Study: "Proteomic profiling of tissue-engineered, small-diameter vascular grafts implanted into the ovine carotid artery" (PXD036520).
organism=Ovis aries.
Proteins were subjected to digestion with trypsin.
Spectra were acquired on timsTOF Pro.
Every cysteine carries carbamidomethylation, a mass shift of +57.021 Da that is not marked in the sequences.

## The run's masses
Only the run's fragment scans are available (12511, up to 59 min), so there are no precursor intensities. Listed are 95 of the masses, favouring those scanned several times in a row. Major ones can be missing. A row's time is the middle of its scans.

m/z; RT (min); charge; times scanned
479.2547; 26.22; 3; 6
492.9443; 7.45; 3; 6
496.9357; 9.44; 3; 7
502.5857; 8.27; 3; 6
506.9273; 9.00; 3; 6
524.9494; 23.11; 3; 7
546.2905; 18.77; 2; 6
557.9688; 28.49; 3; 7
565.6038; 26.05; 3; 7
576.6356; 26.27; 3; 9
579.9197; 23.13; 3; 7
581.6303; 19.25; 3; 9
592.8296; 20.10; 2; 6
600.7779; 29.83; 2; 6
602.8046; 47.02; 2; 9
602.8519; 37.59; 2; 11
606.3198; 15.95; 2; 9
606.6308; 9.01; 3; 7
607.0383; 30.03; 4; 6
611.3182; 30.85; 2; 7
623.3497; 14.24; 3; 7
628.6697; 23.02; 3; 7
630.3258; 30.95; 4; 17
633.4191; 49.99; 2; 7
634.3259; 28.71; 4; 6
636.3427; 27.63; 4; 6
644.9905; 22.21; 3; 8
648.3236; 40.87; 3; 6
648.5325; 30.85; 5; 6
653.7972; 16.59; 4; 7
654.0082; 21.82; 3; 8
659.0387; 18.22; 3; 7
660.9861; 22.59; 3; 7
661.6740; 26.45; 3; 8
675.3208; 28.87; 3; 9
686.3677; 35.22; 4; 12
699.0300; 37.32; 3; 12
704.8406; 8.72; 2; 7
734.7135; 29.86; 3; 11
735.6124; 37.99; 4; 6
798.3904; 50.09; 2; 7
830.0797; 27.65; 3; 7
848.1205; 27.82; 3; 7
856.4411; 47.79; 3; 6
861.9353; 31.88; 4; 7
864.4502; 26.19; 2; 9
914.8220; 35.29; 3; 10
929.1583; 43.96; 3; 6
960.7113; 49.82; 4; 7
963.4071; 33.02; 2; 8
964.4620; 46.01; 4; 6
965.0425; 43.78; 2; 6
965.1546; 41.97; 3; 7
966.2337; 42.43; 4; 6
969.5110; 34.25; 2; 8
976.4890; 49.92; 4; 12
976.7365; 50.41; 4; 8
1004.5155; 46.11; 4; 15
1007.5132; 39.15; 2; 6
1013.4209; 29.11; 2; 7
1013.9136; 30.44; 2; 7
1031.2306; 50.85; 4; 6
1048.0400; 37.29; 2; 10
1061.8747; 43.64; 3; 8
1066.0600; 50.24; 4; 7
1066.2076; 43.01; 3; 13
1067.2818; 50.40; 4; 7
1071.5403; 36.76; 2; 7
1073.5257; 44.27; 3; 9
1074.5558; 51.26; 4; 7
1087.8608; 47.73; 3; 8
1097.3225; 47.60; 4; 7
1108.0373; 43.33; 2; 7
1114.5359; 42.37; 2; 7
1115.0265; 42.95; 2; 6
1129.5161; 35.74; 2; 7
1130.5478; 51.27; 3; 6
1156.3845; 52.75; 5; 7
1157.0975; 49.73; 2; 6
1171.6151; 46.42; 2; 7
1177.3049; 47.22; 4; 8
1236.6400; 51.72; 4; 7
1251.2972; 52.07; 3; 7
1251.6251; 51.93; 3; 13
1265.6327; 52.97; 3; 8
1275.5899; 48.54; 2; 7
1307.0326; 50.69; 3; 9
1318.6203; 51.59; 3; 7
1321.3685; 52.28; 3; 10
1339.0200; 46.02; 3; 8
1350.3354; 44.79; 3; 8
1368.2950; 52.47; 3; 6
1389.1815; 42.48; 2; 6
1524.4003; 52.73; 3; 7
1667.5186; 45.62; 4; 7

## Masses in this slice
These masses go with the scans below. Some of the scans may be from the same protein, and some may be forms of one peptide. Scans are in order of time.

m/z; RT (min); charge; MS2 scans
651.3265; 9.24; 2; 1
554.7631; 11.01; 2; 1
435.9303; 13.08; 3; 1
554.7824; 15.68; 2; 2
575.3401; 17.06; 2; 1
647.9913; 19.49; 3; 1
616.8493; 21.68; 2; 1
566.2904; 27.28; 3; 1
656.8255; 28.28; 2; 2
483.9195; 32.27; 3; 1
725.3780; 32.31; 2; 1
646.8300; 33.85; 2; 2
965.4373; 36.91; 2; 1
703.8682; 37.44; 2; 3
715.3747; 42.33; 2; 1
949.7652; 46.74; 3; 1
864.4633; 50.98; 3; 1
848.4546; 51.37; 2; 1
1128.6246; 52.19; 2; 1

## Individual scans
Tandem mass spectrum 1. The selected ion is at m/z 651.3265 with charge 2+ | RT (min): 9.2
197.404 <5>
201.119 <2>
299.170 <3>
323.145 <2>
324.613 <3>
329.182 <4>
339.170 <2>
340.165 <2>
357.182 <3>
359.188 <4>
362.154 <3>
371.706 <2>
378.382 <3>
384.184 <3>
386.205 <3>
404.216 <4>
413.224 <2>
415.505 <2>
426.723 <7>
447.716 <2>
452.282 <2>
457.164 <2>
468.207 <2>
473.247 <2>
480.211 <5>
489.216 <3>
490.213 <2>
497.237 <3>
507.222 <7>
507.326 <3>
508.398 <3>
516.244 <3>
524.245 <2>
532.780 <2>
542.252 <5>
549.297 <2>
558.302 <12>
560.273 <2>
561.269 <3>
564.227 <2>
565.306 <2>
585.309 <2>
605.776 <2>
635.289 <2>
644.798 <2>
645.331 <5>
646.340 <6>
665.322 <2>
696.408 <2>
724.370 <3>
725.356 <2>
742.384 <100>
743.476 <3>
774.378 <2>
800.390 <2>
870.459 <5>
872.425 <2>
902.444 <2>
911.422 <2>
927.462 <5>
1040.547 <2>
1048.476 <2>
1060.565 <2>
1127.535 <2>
Peaks accounted for: LGQ internal (299.170), b4-H2O (357.182), SLGQ internal (386.205), y8-H2O++ (426.723), b6-H2O (542.252), y5 (558.302), b6 (560.273), y6 (645.331), y7-H2O (724.370), y7-NH3 (725.356), y7 (742.384), y8 (870.459), b10-NH3 (911.422), y9 (927.462), y10 (1040.547), b12 (1127.535)
ID: SSSLGQPSPSAQR
Reliability: 0.99
From: Tensin-1 (JEQ12_009832, A0A836ABV3)

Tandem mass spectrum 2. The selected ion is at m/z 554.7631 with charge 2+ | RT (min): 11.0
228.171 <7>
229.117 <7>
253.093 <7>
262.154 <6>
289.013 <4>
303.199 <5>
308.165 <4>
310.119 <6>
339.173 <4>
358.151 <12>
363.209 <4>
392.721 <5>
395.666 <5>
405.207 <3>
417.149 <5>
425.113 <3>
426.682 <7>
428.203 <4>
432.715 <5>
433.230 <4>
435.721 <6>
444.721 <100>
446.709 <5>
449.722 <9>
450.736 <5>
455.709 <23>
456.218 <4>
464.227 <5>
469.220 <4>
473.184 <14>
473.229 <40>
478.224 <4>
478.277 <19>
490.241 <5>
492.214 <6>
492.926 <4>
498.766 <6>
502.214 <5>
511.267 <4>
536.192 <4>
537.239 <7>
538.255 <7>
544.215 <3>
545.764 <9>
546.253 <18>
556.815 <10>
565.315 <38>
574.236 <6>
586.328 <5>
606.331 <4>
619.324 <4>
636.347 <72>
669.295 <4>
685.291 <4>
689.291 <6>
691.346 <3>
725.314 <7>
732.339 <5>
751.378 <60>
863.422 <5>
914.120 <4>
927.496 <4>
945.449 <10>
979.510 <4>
Peaks accounted for: HD internal (253.093), b3 (358.151), y8-H2O++ (435.721), y8++ (444.721), y9-H2O++ (464.227), b4 (473.184), y9++ (473.229), y4 (478.277), b5 (544.215), parent-H2O++ (545.764), parent-NH3++ (546.253), y5 (565.315), y6-NH3 (619.324), y6 (636.347), y7 (751.378), y9 (945.449)
ID: YGHDASGVFR
Reliability: 0.99
From: Tensin-1 (JEQ12_009832, A0A836ABV3)

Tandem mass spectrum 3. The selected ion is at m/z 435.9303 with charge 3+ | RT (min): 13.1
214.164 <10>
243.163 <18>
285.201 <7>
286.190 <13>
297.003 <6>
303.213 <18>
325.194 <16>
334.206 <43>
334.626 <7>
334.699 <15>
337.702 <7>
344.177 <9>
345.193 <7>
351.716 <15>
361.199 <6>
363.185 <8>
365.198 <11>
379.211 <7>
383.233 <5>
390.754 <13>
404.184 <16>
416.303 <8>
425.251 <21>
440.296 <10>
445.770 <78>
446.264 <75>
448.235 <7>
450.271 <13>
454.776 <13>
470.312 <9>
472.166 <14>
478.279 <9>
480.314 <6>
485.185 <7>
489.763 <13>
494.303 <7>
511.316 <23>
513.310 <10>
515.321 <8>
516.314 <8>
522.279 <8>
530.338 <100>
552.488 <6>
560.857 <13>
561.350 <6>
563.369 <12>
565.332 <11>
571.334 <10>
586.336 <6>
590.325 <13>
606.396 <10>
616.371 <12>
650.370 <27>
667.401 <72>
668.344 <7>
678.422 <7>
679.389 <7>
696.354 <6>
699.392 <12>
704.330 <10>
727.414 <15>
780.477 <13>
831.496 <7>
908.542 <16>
Peaks accounted for: y2-NH3 (286.190), y2 (303.213), y5++ (334.206), QLH internal (379.211), y3 (416.303), y7-NH3++ (446.264), y7++ (454.776), LHNL internal (478.279), y8++ (511.316), y4-NH3 (513.310), y4 (530.338), y9++ (560.857), y10-NH3++ (616.371), y5-NH3 (650.370), y5 (667.401), y6 (780.477), y7 (908.542)
ID: GQVLQLHNLKR
Reliability: 0.99
From: Melanoma cell adhesion molecule (MCAM, A0AC11BSL7)

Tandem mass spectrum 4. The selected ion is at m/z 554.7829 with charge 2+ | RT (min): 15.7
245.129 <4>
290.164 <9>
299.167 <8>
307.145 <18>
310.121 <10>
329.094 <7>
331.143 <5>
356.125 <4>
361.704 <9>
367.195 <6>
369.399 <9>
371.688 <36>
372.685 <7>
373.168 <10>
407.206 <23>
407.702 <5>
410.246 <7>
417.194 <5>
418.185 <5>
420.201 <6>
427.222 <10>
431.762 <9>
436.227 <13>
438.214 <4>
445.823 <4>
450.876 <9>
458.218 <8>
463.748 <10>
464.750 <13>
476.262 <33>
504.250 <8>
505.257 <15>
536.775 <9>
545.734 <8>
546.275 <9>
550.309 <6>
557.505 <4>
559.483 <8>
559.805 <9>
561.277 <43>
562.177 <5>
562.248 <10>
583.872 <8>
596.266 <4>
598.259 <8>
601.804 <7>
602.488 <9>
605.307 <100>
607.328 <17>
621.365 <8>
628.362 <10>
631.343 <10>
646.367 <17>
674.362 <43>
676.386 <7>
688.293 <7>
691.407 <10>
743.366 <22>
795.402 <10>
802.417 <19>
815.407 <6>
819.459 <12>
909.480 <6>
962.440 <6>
Peaks accounted for: y2 (307.145), b4 (367.195), y6++ (371.688), y7++ (407.206), y3-H2O (417.194), HGLQ internal (436.227), y8++ (463.748), a5 (476.262), b5 (504.250), parent-NH3++ (546.275), b6 (561.277), y5 (605.307), a7 (646.367), b7 (674.362), b8 (802.417), b9 (962.440)
ID: [-17.0265]-QALAHGLQCK
Reliability: 0.99
From: Aconitate hydratase, mitochondrial (JEQ12_015178, A0A6P7E0I5)

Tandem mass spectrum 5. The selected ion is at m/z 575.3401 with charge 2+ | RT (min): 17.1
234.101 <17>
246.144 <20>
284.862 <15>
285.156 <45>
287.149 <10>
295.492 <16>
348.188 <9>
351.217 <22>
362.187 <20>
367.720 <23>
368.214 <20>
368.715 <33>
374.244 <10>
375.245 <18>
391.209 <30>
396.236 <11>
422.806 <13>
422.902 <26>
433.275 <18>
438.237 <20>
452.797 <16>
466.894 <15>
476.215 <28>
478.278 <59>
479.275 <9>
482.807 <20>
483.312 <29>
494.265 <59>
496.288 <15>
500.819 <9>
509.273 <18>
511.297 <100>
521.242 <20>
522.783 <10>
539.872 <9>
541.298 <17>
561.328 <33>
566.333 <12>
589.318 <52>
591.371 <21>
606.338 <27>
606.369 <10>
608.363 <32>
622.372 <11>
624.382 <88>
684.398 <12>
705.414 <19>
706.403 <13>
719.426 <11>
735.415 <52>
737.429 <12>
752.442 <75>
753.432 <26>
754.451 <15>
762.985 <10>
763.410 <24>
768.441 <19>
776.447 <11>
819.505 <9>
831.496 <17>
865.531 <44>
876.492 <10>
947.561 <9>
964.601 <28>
Relative to scan 3, the neutral mass is about 156.10 Da lighter. Moved by the same mass, divided by the ion's charge: that scan's y4 to 374.244 (y3 here), y5 to 511.297 (y4 here), y6 to 624.382 (y5 here), y7 to 752.442 (y6 here), y8++ to 433.275 (y7++ here).
Peaks accounted for: b3 (285.156), y6-NH3++ (368.214), y3 (374.244), y7++ (433.275), LHNL internal (478.278), y8++ (482.807), y4-NH3 (494.265), b5-NH3 (509.273), y4 (511.297), parent-H2O++ (566.333), b6-NH3 (622.372), y5 (624.382), y6-NH3 (735.415), y6 (752.442), b7 (776.447), y7 (865.531), y8-NH3 (947.561), y8 (964.601)
ID: GQVLQLHNLK
Reliability: 0.99
From: Melanoma cell adhesion molecule (MCAM, A0AC11BSL7)

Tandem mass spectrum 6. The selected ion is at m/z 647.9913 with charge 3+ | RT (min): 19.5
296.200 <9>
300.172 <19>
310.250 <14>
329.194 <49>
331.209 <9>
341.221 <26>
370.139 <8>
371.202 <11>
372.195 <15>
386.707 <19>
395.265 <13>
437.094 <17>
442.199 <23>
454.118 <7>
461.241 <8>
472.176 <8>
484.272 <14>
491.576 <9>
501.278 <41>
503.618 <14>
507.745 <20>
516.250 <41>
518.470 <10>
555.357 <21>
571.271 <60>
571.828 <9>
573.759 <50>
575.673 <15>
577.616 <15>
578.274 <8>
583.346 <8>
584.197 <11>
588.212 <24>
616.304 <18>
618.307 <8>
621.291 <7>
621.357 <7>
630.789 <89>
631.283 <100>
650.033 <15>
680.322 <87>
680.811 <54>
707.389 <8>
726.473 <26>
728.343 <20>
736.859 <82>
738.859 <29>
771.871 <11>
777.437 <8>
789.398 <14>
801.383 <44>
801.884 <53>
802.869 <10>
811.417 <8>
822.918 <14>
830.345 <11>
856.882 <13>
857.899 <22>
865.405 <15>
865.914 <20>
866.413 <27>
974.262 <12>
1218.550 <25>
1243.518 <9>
Peaks accounted for: y6++ (329.194), b3 (341.221), y7++ (386.707), y5 (501.278), y10++ (516.250), y11++ (573.759), b5 (583.346), y12++ (630.789), y13++ (680.322), y14-NH3++ (728.343), y14++ (736.859), y15++ (801.383), y15++ isotope (801.884), y16-NH3++ (856.882), y16++ (865.405), y16++ isotope (865.914), y16++ 2nd isotope (866.413), y12-NH3 (1243.518)
ID: VLQELVNDGSDDRPAGTR
Reliability: 0.99
From: Sorbin and SH3 domain-containing protein 2 (JEQ12_013158, A0A835ZII2)

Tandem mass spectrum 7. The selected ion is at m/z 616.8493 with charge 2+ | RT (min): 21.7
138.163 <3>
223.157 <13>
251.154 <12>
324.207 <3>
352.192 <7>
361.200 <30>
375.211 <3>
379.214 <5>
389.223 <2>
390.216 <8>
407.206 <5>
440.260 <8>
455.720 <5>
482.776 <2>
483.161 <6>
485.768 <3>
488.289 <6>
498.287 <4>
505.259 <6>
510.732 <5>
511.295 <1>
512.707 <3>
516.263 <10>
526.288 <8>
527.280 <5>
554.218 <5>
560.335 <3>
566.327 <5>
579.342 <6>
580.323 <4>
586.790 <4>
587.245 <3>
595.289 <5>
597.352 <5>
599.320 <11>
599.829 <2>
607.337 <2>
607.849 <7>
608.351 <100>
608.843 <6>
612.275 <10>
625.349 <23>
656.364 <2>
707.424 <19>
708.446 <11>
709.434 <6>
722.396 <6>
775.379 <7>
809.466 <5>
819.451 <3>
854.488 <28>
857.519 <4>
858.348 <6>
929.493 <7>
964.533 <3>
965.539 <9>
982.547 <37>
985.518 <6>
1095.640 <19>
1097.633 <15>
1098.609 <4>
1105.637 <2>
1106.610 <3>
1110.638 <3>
Peaks accounted for: a2 (223.157), b2 (251.154), y3-NH3 (352.192), b3-H2O (361.200), b3 (379.214), y4 (440.260), LQFV internal (488.289), a4 (498.287), y5 (511.295), b4 (526.288), a5 (597.352), b5-H2O (607.337), parent-H2O++ (607.849), y6 (608.351), b5 (625.349), y7 (707.424), b6 (722.396), y8 (854.488), y9-NH3 (965.539), y9 (982.547), y10 (1095.640)
ID: HLQFVPAAPPR
Reliability: 0.99
From: Dystroglycan 1 (DAG1, A0AC11DUB1)

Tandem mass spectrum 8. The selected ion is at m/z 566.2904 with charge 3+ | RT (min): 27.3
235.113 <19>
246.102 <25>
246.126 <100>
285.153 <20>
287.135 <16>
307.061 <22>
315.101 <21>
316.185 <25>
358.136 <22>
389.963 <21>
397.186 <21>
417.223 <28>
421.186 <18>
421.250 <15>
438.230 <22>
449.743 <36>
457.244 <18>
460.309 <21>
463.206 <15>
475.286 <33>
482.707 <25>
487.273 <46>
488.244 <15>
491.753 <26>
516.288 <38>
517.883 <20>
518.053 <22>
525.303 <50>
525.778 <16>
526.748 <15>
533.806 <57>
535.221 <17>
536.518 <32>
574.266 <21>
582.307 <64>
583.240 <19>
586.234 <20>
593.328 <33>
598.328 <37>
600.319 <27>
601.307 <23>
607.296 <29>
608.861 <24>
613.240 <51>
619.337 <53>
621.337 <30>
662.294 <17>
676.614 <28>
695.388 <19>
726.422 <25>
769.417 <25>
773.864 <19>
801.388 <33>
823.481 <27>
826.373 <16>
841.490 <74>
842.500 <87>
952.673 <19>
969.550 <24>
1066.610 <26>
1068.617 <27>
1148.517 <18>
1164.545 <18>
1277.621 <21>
Peaks accounted for: a2 (246.126), ADGN internal (358.136), y7++ (421.250), y4 (460.309), y9++ (533.806), y10-NH3++ (582.307), PQPHF internal (607.296), b6-H2O (613.240), y11++ (619.337), PHFSII internal (695.388), y6-H2O (726.422), y7-H2O (823.481), y7 (841.490), y8 (969.550), y9 (1066.610)
ID: CLADGNPQPHFSIIK
Reliability: 0.90
From: Melanoma cell adhesion molecule (MCAM, A0AC11BSL7)

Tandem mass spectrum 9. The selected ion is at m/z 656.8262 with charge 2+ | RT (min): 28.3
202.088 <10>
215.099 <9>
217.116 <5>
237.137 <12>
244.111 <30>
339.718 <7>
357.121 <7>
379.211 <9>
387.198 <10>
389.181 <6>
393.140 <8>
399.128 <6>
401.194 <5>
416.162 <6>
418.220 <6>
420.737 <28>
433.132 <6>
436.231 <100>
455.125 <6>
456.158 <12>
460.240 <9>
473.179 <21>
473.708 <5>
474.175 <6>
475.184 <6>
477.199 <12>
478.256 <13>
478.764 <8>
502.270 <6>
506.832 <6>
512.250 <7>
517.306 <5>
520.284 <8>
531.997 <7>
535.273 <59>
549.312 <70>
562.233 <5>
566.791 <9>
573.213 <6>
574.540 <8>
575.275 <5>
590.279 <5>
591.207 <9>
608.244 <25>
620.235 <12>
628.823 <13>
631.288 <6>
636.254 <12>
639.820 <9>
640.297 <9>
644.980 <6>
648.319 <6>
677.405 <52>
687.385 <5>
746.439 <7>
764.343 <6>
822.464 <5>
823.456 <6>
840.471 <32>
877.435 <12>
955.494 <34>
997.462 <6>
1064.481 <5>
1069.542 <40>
Peaks accounted for: b2 (244.111), y3 (379.211), NDY internal (393.140), y4-H2O (418.220), y7++ (420.737), y4 (436.231), b4-NH3 (456.158), b4 (473.179), y8++ (478.256), y9++ (535.273), y5 (549.312), a5 (608.244), b5 (636.254), parent-NH3++ (648.319), y6 (677.405), b6 (764.343), y7-NH3 (823.456), y7 (840.471), b7 (877.435), y8 (955.494), b9-NH3 (1064.481), y9 (1069.542)
ID: GWNDYKLGFGR
Reliability: 0.99
From: Microfibril-associated glycoprotein 4 (JEQ12_002992, A0A836A921)

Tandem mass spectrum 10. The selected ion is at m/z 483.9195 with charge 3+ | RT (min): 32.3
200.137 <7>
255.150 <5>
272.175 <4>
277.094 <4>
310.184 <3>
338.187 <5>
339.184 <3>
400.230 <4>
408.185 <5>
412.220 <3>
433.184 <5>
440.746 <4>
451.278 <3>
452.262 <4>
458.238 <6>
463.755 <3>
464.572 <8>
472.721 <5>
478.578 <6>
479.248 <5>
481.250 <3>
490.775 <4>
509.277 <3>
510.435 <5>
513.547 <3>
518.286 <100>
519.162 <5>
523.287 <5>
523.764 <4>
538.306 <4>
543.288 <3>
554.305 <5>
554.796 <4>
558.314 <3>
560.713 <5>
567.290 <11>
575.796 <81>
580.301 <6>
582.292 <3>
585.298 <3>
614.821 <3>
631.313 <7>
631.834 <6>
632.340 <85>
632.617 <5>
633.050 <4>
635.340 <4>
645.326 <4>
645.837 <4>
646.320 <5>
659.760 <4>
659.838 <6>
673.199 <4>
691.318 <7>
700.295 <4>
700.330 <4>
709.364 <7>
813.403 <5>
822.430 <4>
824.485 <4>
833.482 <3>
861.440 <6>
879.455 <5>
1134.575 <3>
Peaks accounted for: a2 (272.175), y2 (338.187), y7-NH3++ (481.250), y8-H2O++ (509.277), y8++ (518.286), y9-NH3++ (567.290), y9++ (575.796), y4 (580.301), y10++ (632.340), y5 (709.364), y6 (822.430)
ID: WIDGRLEELYR
Reliability: 0.99
From: Protein phosphatase 1 regulatory subunit 14 (JEQ12_005259, A0A6P3TEZ0)

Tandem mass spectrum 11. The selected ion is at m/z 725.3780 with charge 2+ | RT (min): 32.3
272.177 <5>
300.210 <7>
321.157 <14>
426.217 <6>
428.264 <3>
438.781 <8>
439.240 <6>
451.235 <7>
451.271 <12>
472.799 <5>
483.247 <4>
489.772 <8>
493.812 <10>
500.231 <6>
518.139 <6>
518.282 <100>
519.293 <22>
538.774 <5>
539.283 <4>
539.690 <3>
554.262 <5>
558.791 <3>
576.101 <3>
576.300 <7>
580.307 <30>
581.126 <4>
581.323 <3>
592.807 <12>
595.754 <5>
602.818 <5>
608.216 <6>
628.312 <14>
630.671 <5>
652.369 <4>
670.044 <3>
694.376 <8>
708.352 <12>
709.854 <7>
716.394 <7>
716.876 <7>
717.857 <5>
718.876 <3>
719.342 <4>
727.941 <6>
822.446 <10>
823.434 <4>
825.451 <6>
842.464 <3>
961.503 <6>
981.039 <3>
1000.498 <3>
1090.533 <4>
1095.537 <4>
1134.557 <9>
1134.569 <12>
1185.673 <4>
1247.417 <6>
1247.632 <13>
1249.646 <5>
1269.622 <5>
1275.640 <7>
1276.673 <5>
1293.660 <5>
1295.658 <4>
Same neutral mass as scan 10, in a different charge state and at about the same time. Shared peaks include scan 10's y4, y6 and y8++.
Peaks accounted for: a2 (272.177), y2-NH3 (321.157), y3 (451.271), y7++ (489.772), y8++ (518.282), y4 (580.307), b5 (628.312), parent-NH3++ (716.876), y6 (822.446), y7-NH3 (961.503), b9-NH3 (1095.537), b10 (1275.640)
ID: WIDGRLEELYR
Reliability: 0.95
From: Protein phosphatase 1 regulatory subunit 14 (JEQ12_005259, A0A6P3TEZ0)

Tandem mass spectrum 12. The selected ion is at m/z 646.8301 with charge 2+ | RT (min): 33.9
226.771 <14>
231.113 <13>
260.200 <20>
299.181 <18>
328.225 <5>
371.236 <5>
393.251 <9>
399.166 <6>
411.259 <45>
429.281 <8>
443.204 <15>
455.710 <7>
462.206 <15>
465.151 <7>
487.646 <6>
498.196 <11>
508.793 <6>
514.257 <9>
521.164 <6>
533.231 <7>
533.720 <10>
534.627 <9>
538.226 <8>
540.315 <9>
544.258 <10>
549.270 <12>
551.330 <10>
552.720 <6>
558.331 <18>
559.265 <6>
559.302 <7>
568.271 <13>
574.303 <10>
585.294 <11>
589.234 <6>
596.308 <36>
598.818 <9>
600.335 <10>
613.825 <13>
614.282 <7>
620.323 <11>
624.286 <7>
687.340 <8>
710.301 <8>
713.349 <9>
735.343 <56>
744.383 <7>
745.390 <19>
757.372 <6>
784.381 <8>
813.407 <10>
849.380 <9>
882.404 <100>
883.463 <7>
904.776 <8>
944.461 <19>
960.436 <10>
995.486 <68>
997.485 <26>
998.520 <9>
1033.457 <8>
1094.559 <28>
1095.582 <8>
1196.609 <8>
Peaks accounted for: y2 (260.200), y3-H2O (371.236), b4-H2O (393.251), b4 (411.259), b5-H2O (540.315), y4 (549.270), b5 (558.331), y10++ (596.308), y6 (735.343), b7 (744.383), y7 (882.404), y8 (995.486), b9 (1033.457), y9 (1094.559)
ID: TPVLFDACEIK
Reliability: 0.99
From: Annexin A11 (ANXA11, A0AC11CQZ6)

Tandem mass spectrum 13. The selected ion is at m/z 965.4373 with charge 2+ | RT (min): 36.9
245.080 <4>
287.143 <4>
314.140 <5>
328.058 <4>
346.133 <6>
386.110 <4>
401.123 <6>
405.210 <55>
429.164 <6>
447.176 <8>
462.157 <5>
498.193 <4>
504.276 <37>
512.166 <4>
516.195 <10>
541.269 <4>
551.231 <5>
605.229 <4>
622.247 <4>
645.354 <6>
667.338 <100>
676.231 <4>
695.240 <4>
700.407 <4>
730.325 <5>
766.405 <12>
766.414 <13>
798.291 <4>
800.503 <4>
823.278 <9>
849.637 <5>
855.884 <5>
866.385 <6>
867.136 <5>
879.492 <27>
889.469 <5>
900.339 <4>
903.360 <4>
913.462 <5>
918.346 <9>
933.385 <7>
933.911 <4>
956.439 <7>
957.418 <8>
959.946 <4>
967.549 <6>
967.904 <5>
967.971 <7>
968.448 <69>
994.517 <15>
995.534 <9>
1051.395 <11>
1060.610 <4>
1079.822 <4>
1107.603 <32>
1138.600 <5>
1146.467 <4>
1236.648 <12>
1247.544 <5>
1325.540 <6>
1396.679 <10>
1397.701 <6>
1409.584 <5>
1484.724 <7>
Peaks accounted for: b3-H2O (314.140), y3 (405.210), b4-H2O (429.164), b4 (447.176), y4 (504.276), b5-H2O (516.195), y5 (667.338), b6-H2O (676.231), y6 (766.405), b7 (823.278), y14-NH3++ (855.884), y7 (879.492), b8-H2O (918.346), parent-H2O++ (956.439), y8 (994.517), b9 (1051.395), y9 (1107.603), b10-H2O (1146.467), y10 (1236.648), y11 (1396.679)
ID: TTEDSCELDLVYVTER
Reliability: 0.99
From: Tensin-1 (JEQ12_009832, A0A836ABV3)

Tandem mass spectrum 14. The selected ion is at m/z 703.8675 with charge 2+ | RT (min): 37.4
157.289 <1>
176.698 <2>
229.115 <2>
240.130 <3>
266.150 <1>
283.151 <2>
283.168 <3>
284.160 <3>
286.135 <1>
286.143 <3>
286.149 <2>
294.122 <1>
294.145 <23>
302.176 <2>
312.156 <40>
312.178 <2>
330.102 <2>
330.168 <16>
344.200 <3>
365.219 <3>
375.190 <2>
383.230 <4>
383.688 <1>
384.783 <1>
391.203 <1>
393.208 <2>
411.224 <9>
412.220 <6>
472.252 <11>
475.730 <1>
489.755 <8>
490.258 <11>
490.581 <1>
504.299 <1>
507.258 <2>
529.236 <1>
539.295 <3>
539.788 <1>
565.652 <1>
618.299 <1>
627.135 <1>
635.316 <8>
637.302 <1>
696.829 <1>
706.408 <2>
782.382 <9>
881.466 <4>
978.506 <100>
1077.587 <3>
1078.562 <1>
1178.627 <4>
Peaks accounted for: b2 (229.115), y2-H2O (286.149), a3 (302.176), b3-H2O (312.156), b3 (330.168), PVF internal (344.200), b4-H2O (411.224), y4 (472.252), y8++ (489.755), PVFY internal (507.258), y9++ (539.295), y5-NH3 (618.299), y5 (635.316), y6 (782.382), y7 (881.466), y8 (978.506), y9 (1077.587), y10 (1178.627)
ID: EVTVPVFYPAER
Reliability: 0.99
From: Melanoma cell adhesion molecule (MCAM, A0AC11BSL7)

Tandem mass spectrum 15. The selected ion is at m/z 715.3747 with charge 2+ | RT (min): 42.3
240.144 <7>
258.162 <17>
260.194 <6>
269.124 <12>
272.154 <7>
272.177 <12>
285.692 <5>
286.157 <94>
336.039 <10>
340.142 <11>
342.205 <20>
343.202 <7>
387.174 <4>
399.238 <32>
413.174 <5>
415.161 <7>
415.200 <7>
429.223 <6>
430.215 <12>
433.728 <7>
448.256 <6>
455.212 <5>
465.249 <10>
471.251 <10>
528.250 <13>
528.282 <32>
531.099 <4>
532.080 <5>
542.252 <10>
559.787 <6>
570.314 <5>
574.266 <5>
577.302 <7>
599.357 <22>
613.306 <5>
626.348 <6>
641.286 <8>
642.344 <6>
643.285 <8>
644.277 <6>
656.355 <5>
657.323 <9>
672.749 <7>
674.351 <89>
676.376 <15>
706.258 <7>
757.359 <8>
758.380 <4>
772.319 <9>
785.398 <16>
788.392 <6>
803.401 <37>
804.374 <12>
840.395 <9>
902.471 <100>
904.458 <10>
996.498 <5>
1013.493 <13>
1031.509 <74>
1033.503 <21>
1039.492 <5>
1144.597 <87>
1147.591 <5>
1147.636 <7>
Peaks accounted for: a2 (258.162), y2 (260.194), b2 (286.157), LEV internal (342.205), b3 (399.238), y4 (448.256), EVEP internal (455.212), PEGML internal (528.250), b4 (528.282), y5 (577.302), y6-H2O (656.355), y6-NH3 (657.323), y6 (674.351), y7-H2O (785.398), y7 (803.401), y8 (902.471), y9-H2O (1013.493), y9 (1031.509), b9 (1039.492), y10 (1144.597)
ID: VWLEVEPEGMLK
Reliability: 0.99
From: Melanoma cell adhesion molecule (MCAM, A0AC11BSL7)

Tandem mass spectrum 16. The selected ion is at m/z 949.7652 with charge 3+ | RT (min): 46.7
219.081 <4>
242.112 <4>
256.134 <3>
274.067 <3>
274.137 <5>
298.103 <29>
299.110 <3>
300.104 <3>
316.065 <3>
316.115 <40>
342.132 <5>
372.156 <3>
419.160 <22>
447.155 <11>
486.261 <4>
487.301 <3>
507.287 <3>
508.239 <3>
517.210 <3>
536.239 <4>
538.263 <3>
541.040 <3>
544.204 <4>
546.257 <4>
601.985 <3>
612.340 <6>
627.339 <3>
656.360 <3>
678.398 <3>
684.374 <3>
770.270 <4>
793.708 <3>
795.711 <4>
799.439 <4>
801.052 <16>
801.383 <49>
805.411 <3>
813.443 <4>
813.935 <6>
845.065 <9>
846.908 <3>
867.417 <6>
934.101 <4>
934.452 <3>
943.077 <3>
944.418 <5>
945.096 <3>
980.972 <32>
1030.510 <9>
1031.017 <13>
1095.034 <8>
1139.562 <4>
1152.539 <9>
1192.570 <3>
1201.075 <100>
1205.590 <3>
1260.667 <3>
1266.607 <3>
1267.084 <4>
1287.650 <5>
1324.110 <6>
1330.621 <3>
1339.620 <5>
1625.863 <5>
Peaks accounted for: b3-H2O (298.103), b3 (316.115), PDE internal (342.132), a4 (419.160), b4 (447.155), b5 (544.204), b7-H2O (770.270), y13-NH3++ (801.383), y14++ (867.417), y16++ (980.972), y17++ (1030.510), y17++ isotope (1031.017), y18++ (1095.034), y19++ (1152.539), y20-NH3++ (1192.570), y20++ (1201.075), y21++ (1266.607), y22++ (1324.110)
ID: EADMPDEVNIDELLELESEEERSR
Reliability: 0.90
From: Protein phosphatase 1 regulatory subunit 14 (JEQ12_005259, A0A6P3TEZ0)

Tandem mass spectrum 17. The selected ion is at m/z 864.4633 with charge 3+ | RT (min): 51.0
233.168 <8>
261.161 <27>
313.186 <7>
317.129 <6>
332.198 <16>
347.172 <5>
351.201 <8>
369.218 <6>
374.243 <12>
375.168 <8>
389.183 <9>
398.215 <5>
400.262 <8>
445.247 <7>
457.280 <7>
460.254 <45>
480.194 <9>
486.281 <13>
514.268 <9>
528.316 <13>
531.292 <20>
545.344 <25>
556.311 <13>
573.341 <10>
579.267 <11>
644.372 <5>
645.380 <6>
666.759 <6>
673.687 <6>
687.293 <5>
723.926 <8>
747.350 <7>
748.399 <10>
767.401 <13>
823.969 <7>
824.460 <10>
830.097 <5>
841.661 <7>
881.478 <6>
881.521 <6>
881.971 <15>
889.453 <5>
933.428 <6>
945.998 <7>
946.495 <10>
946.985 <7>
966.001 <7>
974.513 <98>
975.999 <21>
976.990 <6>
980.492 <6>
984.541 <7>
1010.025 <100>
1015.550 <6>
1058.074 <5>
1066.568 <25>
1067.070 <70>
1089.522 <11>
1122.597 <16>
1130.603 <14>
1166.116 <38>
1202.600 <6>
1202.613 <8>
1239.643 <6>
Peaks accounted for: a2 (233.168), b2 (261.161), AQL internal (313.186), b3 (332.198), FAQ internal (347.172), b4 (460.254), a5 (545.344), b5-NH3 (556.311), b5 (573.341), b6 (644.372), y12++ (723.926), y14++ (823.969), y15++ (881.478), y16++ (945.998), y16++ isotope (946.495), y17-NH3++ (966.001), y17++ (974.513), y18++ (1010.025), y19-NH3++ (1058.074), y19++ (1066.568), y20++ (1130.603), y21++ (1166.116), y22++ (1239.643)
ID: LFAQLAGEDAEISAFELQTILRR
Reliability: 0.90
From: Calpain-2 catalytic subunit (JEQ12_003585, A0A6P3CWW1)

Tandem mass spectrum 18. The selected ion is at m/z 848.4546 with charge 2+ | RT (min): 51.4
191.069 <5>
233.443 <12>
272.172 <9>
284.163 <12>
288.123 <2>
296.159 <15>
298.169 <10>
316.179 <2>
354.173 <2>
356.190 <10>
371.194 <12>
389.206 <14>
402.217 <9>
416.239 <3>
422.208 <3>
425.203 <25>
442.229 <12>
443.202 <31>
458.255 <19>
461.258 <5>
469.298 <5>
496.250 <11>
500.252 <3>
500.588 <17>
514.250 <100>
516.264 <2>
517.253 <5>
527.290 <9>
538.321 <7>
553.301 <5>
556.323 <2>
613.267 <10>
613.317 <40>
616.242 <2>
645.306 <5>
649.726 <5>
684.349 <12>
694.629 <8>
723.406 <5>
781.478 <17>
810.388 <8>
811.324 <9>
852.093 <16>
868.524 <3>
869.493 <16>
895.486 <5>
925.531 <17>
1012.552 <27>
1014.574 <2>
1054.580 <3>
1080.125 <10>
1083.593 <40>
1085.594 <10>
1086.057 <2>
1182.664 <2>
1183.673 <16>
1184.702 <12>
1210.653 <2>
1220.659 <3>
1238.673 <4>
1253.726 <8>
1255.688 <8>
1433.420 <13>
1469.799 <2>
Peaks accounted for: y2 (272.172), b3-H2O (296.159), EAVA internal (371.194), b4-H2O (425.203), y3 (458.255), b5-H2O (496.250), b5 (514.250), b6 (613.317), b7 (684.349), y6 (781.478), b9-H2O (810.388), y8 (925.531), y9 (1012.552), y10 (1083.593), y11 (1182.664), b13-H2O (1220.659), b13 (1238.673), y14 (1469.799)
ID: [+42.0106]-ALSEAVASGSPLLWPR
Reliability: 0.99
From: Isoamyl acetate hydrolyzing esterase 1 (putative) (IAH1, A0AC11B9Q6)

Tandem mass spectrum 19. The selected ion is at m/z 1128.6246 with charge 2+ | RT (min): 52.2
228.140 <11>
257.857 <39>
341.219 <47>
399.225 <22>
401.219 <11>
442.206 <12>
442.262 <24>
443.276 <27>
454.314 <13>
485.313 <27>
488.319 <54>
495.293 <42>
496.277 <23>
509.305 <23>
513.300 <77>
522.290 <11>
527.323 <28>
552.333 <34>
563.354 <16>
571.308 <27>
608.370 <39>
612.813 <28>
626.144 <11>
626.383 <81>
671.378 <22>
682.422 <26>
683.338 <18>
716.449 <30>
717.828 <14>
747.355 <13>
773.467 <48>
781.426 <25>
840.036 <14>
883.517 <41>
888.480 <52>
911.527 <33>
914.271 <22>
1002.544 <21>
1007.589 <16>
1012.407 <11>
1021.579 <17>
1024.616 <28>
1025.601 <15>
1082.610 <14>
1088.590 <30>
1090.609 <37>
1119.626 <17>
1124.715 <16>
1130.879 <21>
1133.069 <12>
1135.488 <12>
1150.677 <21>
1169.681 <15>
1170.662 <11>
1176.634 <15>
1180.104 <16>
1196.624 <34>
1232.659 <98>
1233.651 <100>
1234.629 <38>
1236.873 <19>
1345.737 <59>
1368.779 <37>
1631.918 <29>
Peaks accounted for: b3 (341.219), IGDI internal (399.225), b4 (442.262), a5 (485.313), y4 (488.319), b5-H2O (495.293), b5-NH3 (496.277), b5 (513.300), b6-H2O (608.370), b6 (626.383), y8 (888.480), b9 (911.527), b10-NH3 (1007.589), b10 (1024.616), y10 (1088.590), parent-H2O++ (1119.626), y12 (1232.659), y12 isotope (1233.651), y13 (1345.737), b14 (1368.779)
ID: VQITAIGDILGSSIN[+0.9840]GLDSLIR
Reliability: 0.90
From: CD109 molecule (CD109, A0AC11C8Z9)

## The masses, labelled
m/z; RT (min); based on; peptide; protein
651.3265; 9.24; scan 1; SSSLGQPSPSAQR; Tensin-1 (A0A836ABV3)
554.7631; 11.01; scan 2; YGHDASGVFR; Tensin-1 (A0A836ABV3)
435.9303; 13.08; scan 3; GQVLQLHNLKR; MCAM
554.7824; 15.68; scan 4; [-17.0265]-QALAHGLQCK; Aconitate hydratase, mitochondrial (A0A6P7E0I5)
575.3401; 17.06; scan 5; GQVLQLHNLK; MCAM
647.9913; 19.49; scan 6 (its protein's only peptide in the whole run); VLQELVNDGSDDRPAGTR; Sorbin and SH3 domain-containing protein 2 (A0A835ZII2) (rests on one peptide)
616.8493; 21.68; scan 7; HLQFVPAAPPR; DAG1
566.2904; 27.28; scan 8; CLADGNPQPHFSIIK; MCAM
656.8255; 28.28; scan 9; GWNDYKLGFGR; Microfibril-associated glycoprotein 4 (A0A836A921)
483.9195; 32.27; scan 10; WIDGRLEELYR; Protein phosphatase 1 regulatory subunit 14 (A0A6P3TEZ0)
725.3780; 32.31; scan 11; WIDGRLEELYR; Protein phosphatase 1 regulatory subunit 14 (A0A6P3TEZ0)
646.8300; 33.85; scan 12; TPVLFDACEIK; ANXA11
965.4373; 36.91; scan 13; TTEDSCELDLVYVTER; Tensin-1 (A0A836ABV3)
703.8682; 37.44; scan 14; EVTVPVFYPAER; MCAM
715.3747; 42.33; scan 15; VWLEVEPEGMLK; MCAM
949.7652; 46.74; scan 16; EADMPDEVNIDELLELESEEERSR; Protein phosphatase 1 regulatory subunit 14 (A0A6P3TEZ0)
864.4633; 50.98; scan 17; LFAQLAGEDAEISAFELQTILRR; Calpain-2 catalytic subunit (A0A6P3CWW1)
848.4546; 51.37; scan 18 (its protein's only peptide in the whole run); [+42.0106]-ALSEAVASGSPLLWPR; IAH1 (rests on one peptide)
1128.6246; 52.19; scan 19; VQITAIGDILGSSIN[+0.9840]GLDSLIR; CD109

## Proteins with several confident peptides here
- Scans 1, 2 and 13: 3 peptides of Tensin-1 (JEQ12_009832, A0A836ABV3). These scans cover residues 131-146, 734-743 and 1234-1246 of its 1916 residues.
- Scans 3, 5, 8, 14 and 15: 5 peptides of Melanoma cell adhesion molecule (MCAM, A0AC11BSL7). These scans cover residues 239-262, 271-285 and 388-398 of its 640 residues.
- Scans 10, 11 and 16: 2 peptides of Protein phosphatase 1 regulatory subunit 14 (JEQ12_005259, A0A6P3TEZ0). These scans cover residues 55-65 and 68-91 of its 147 residues.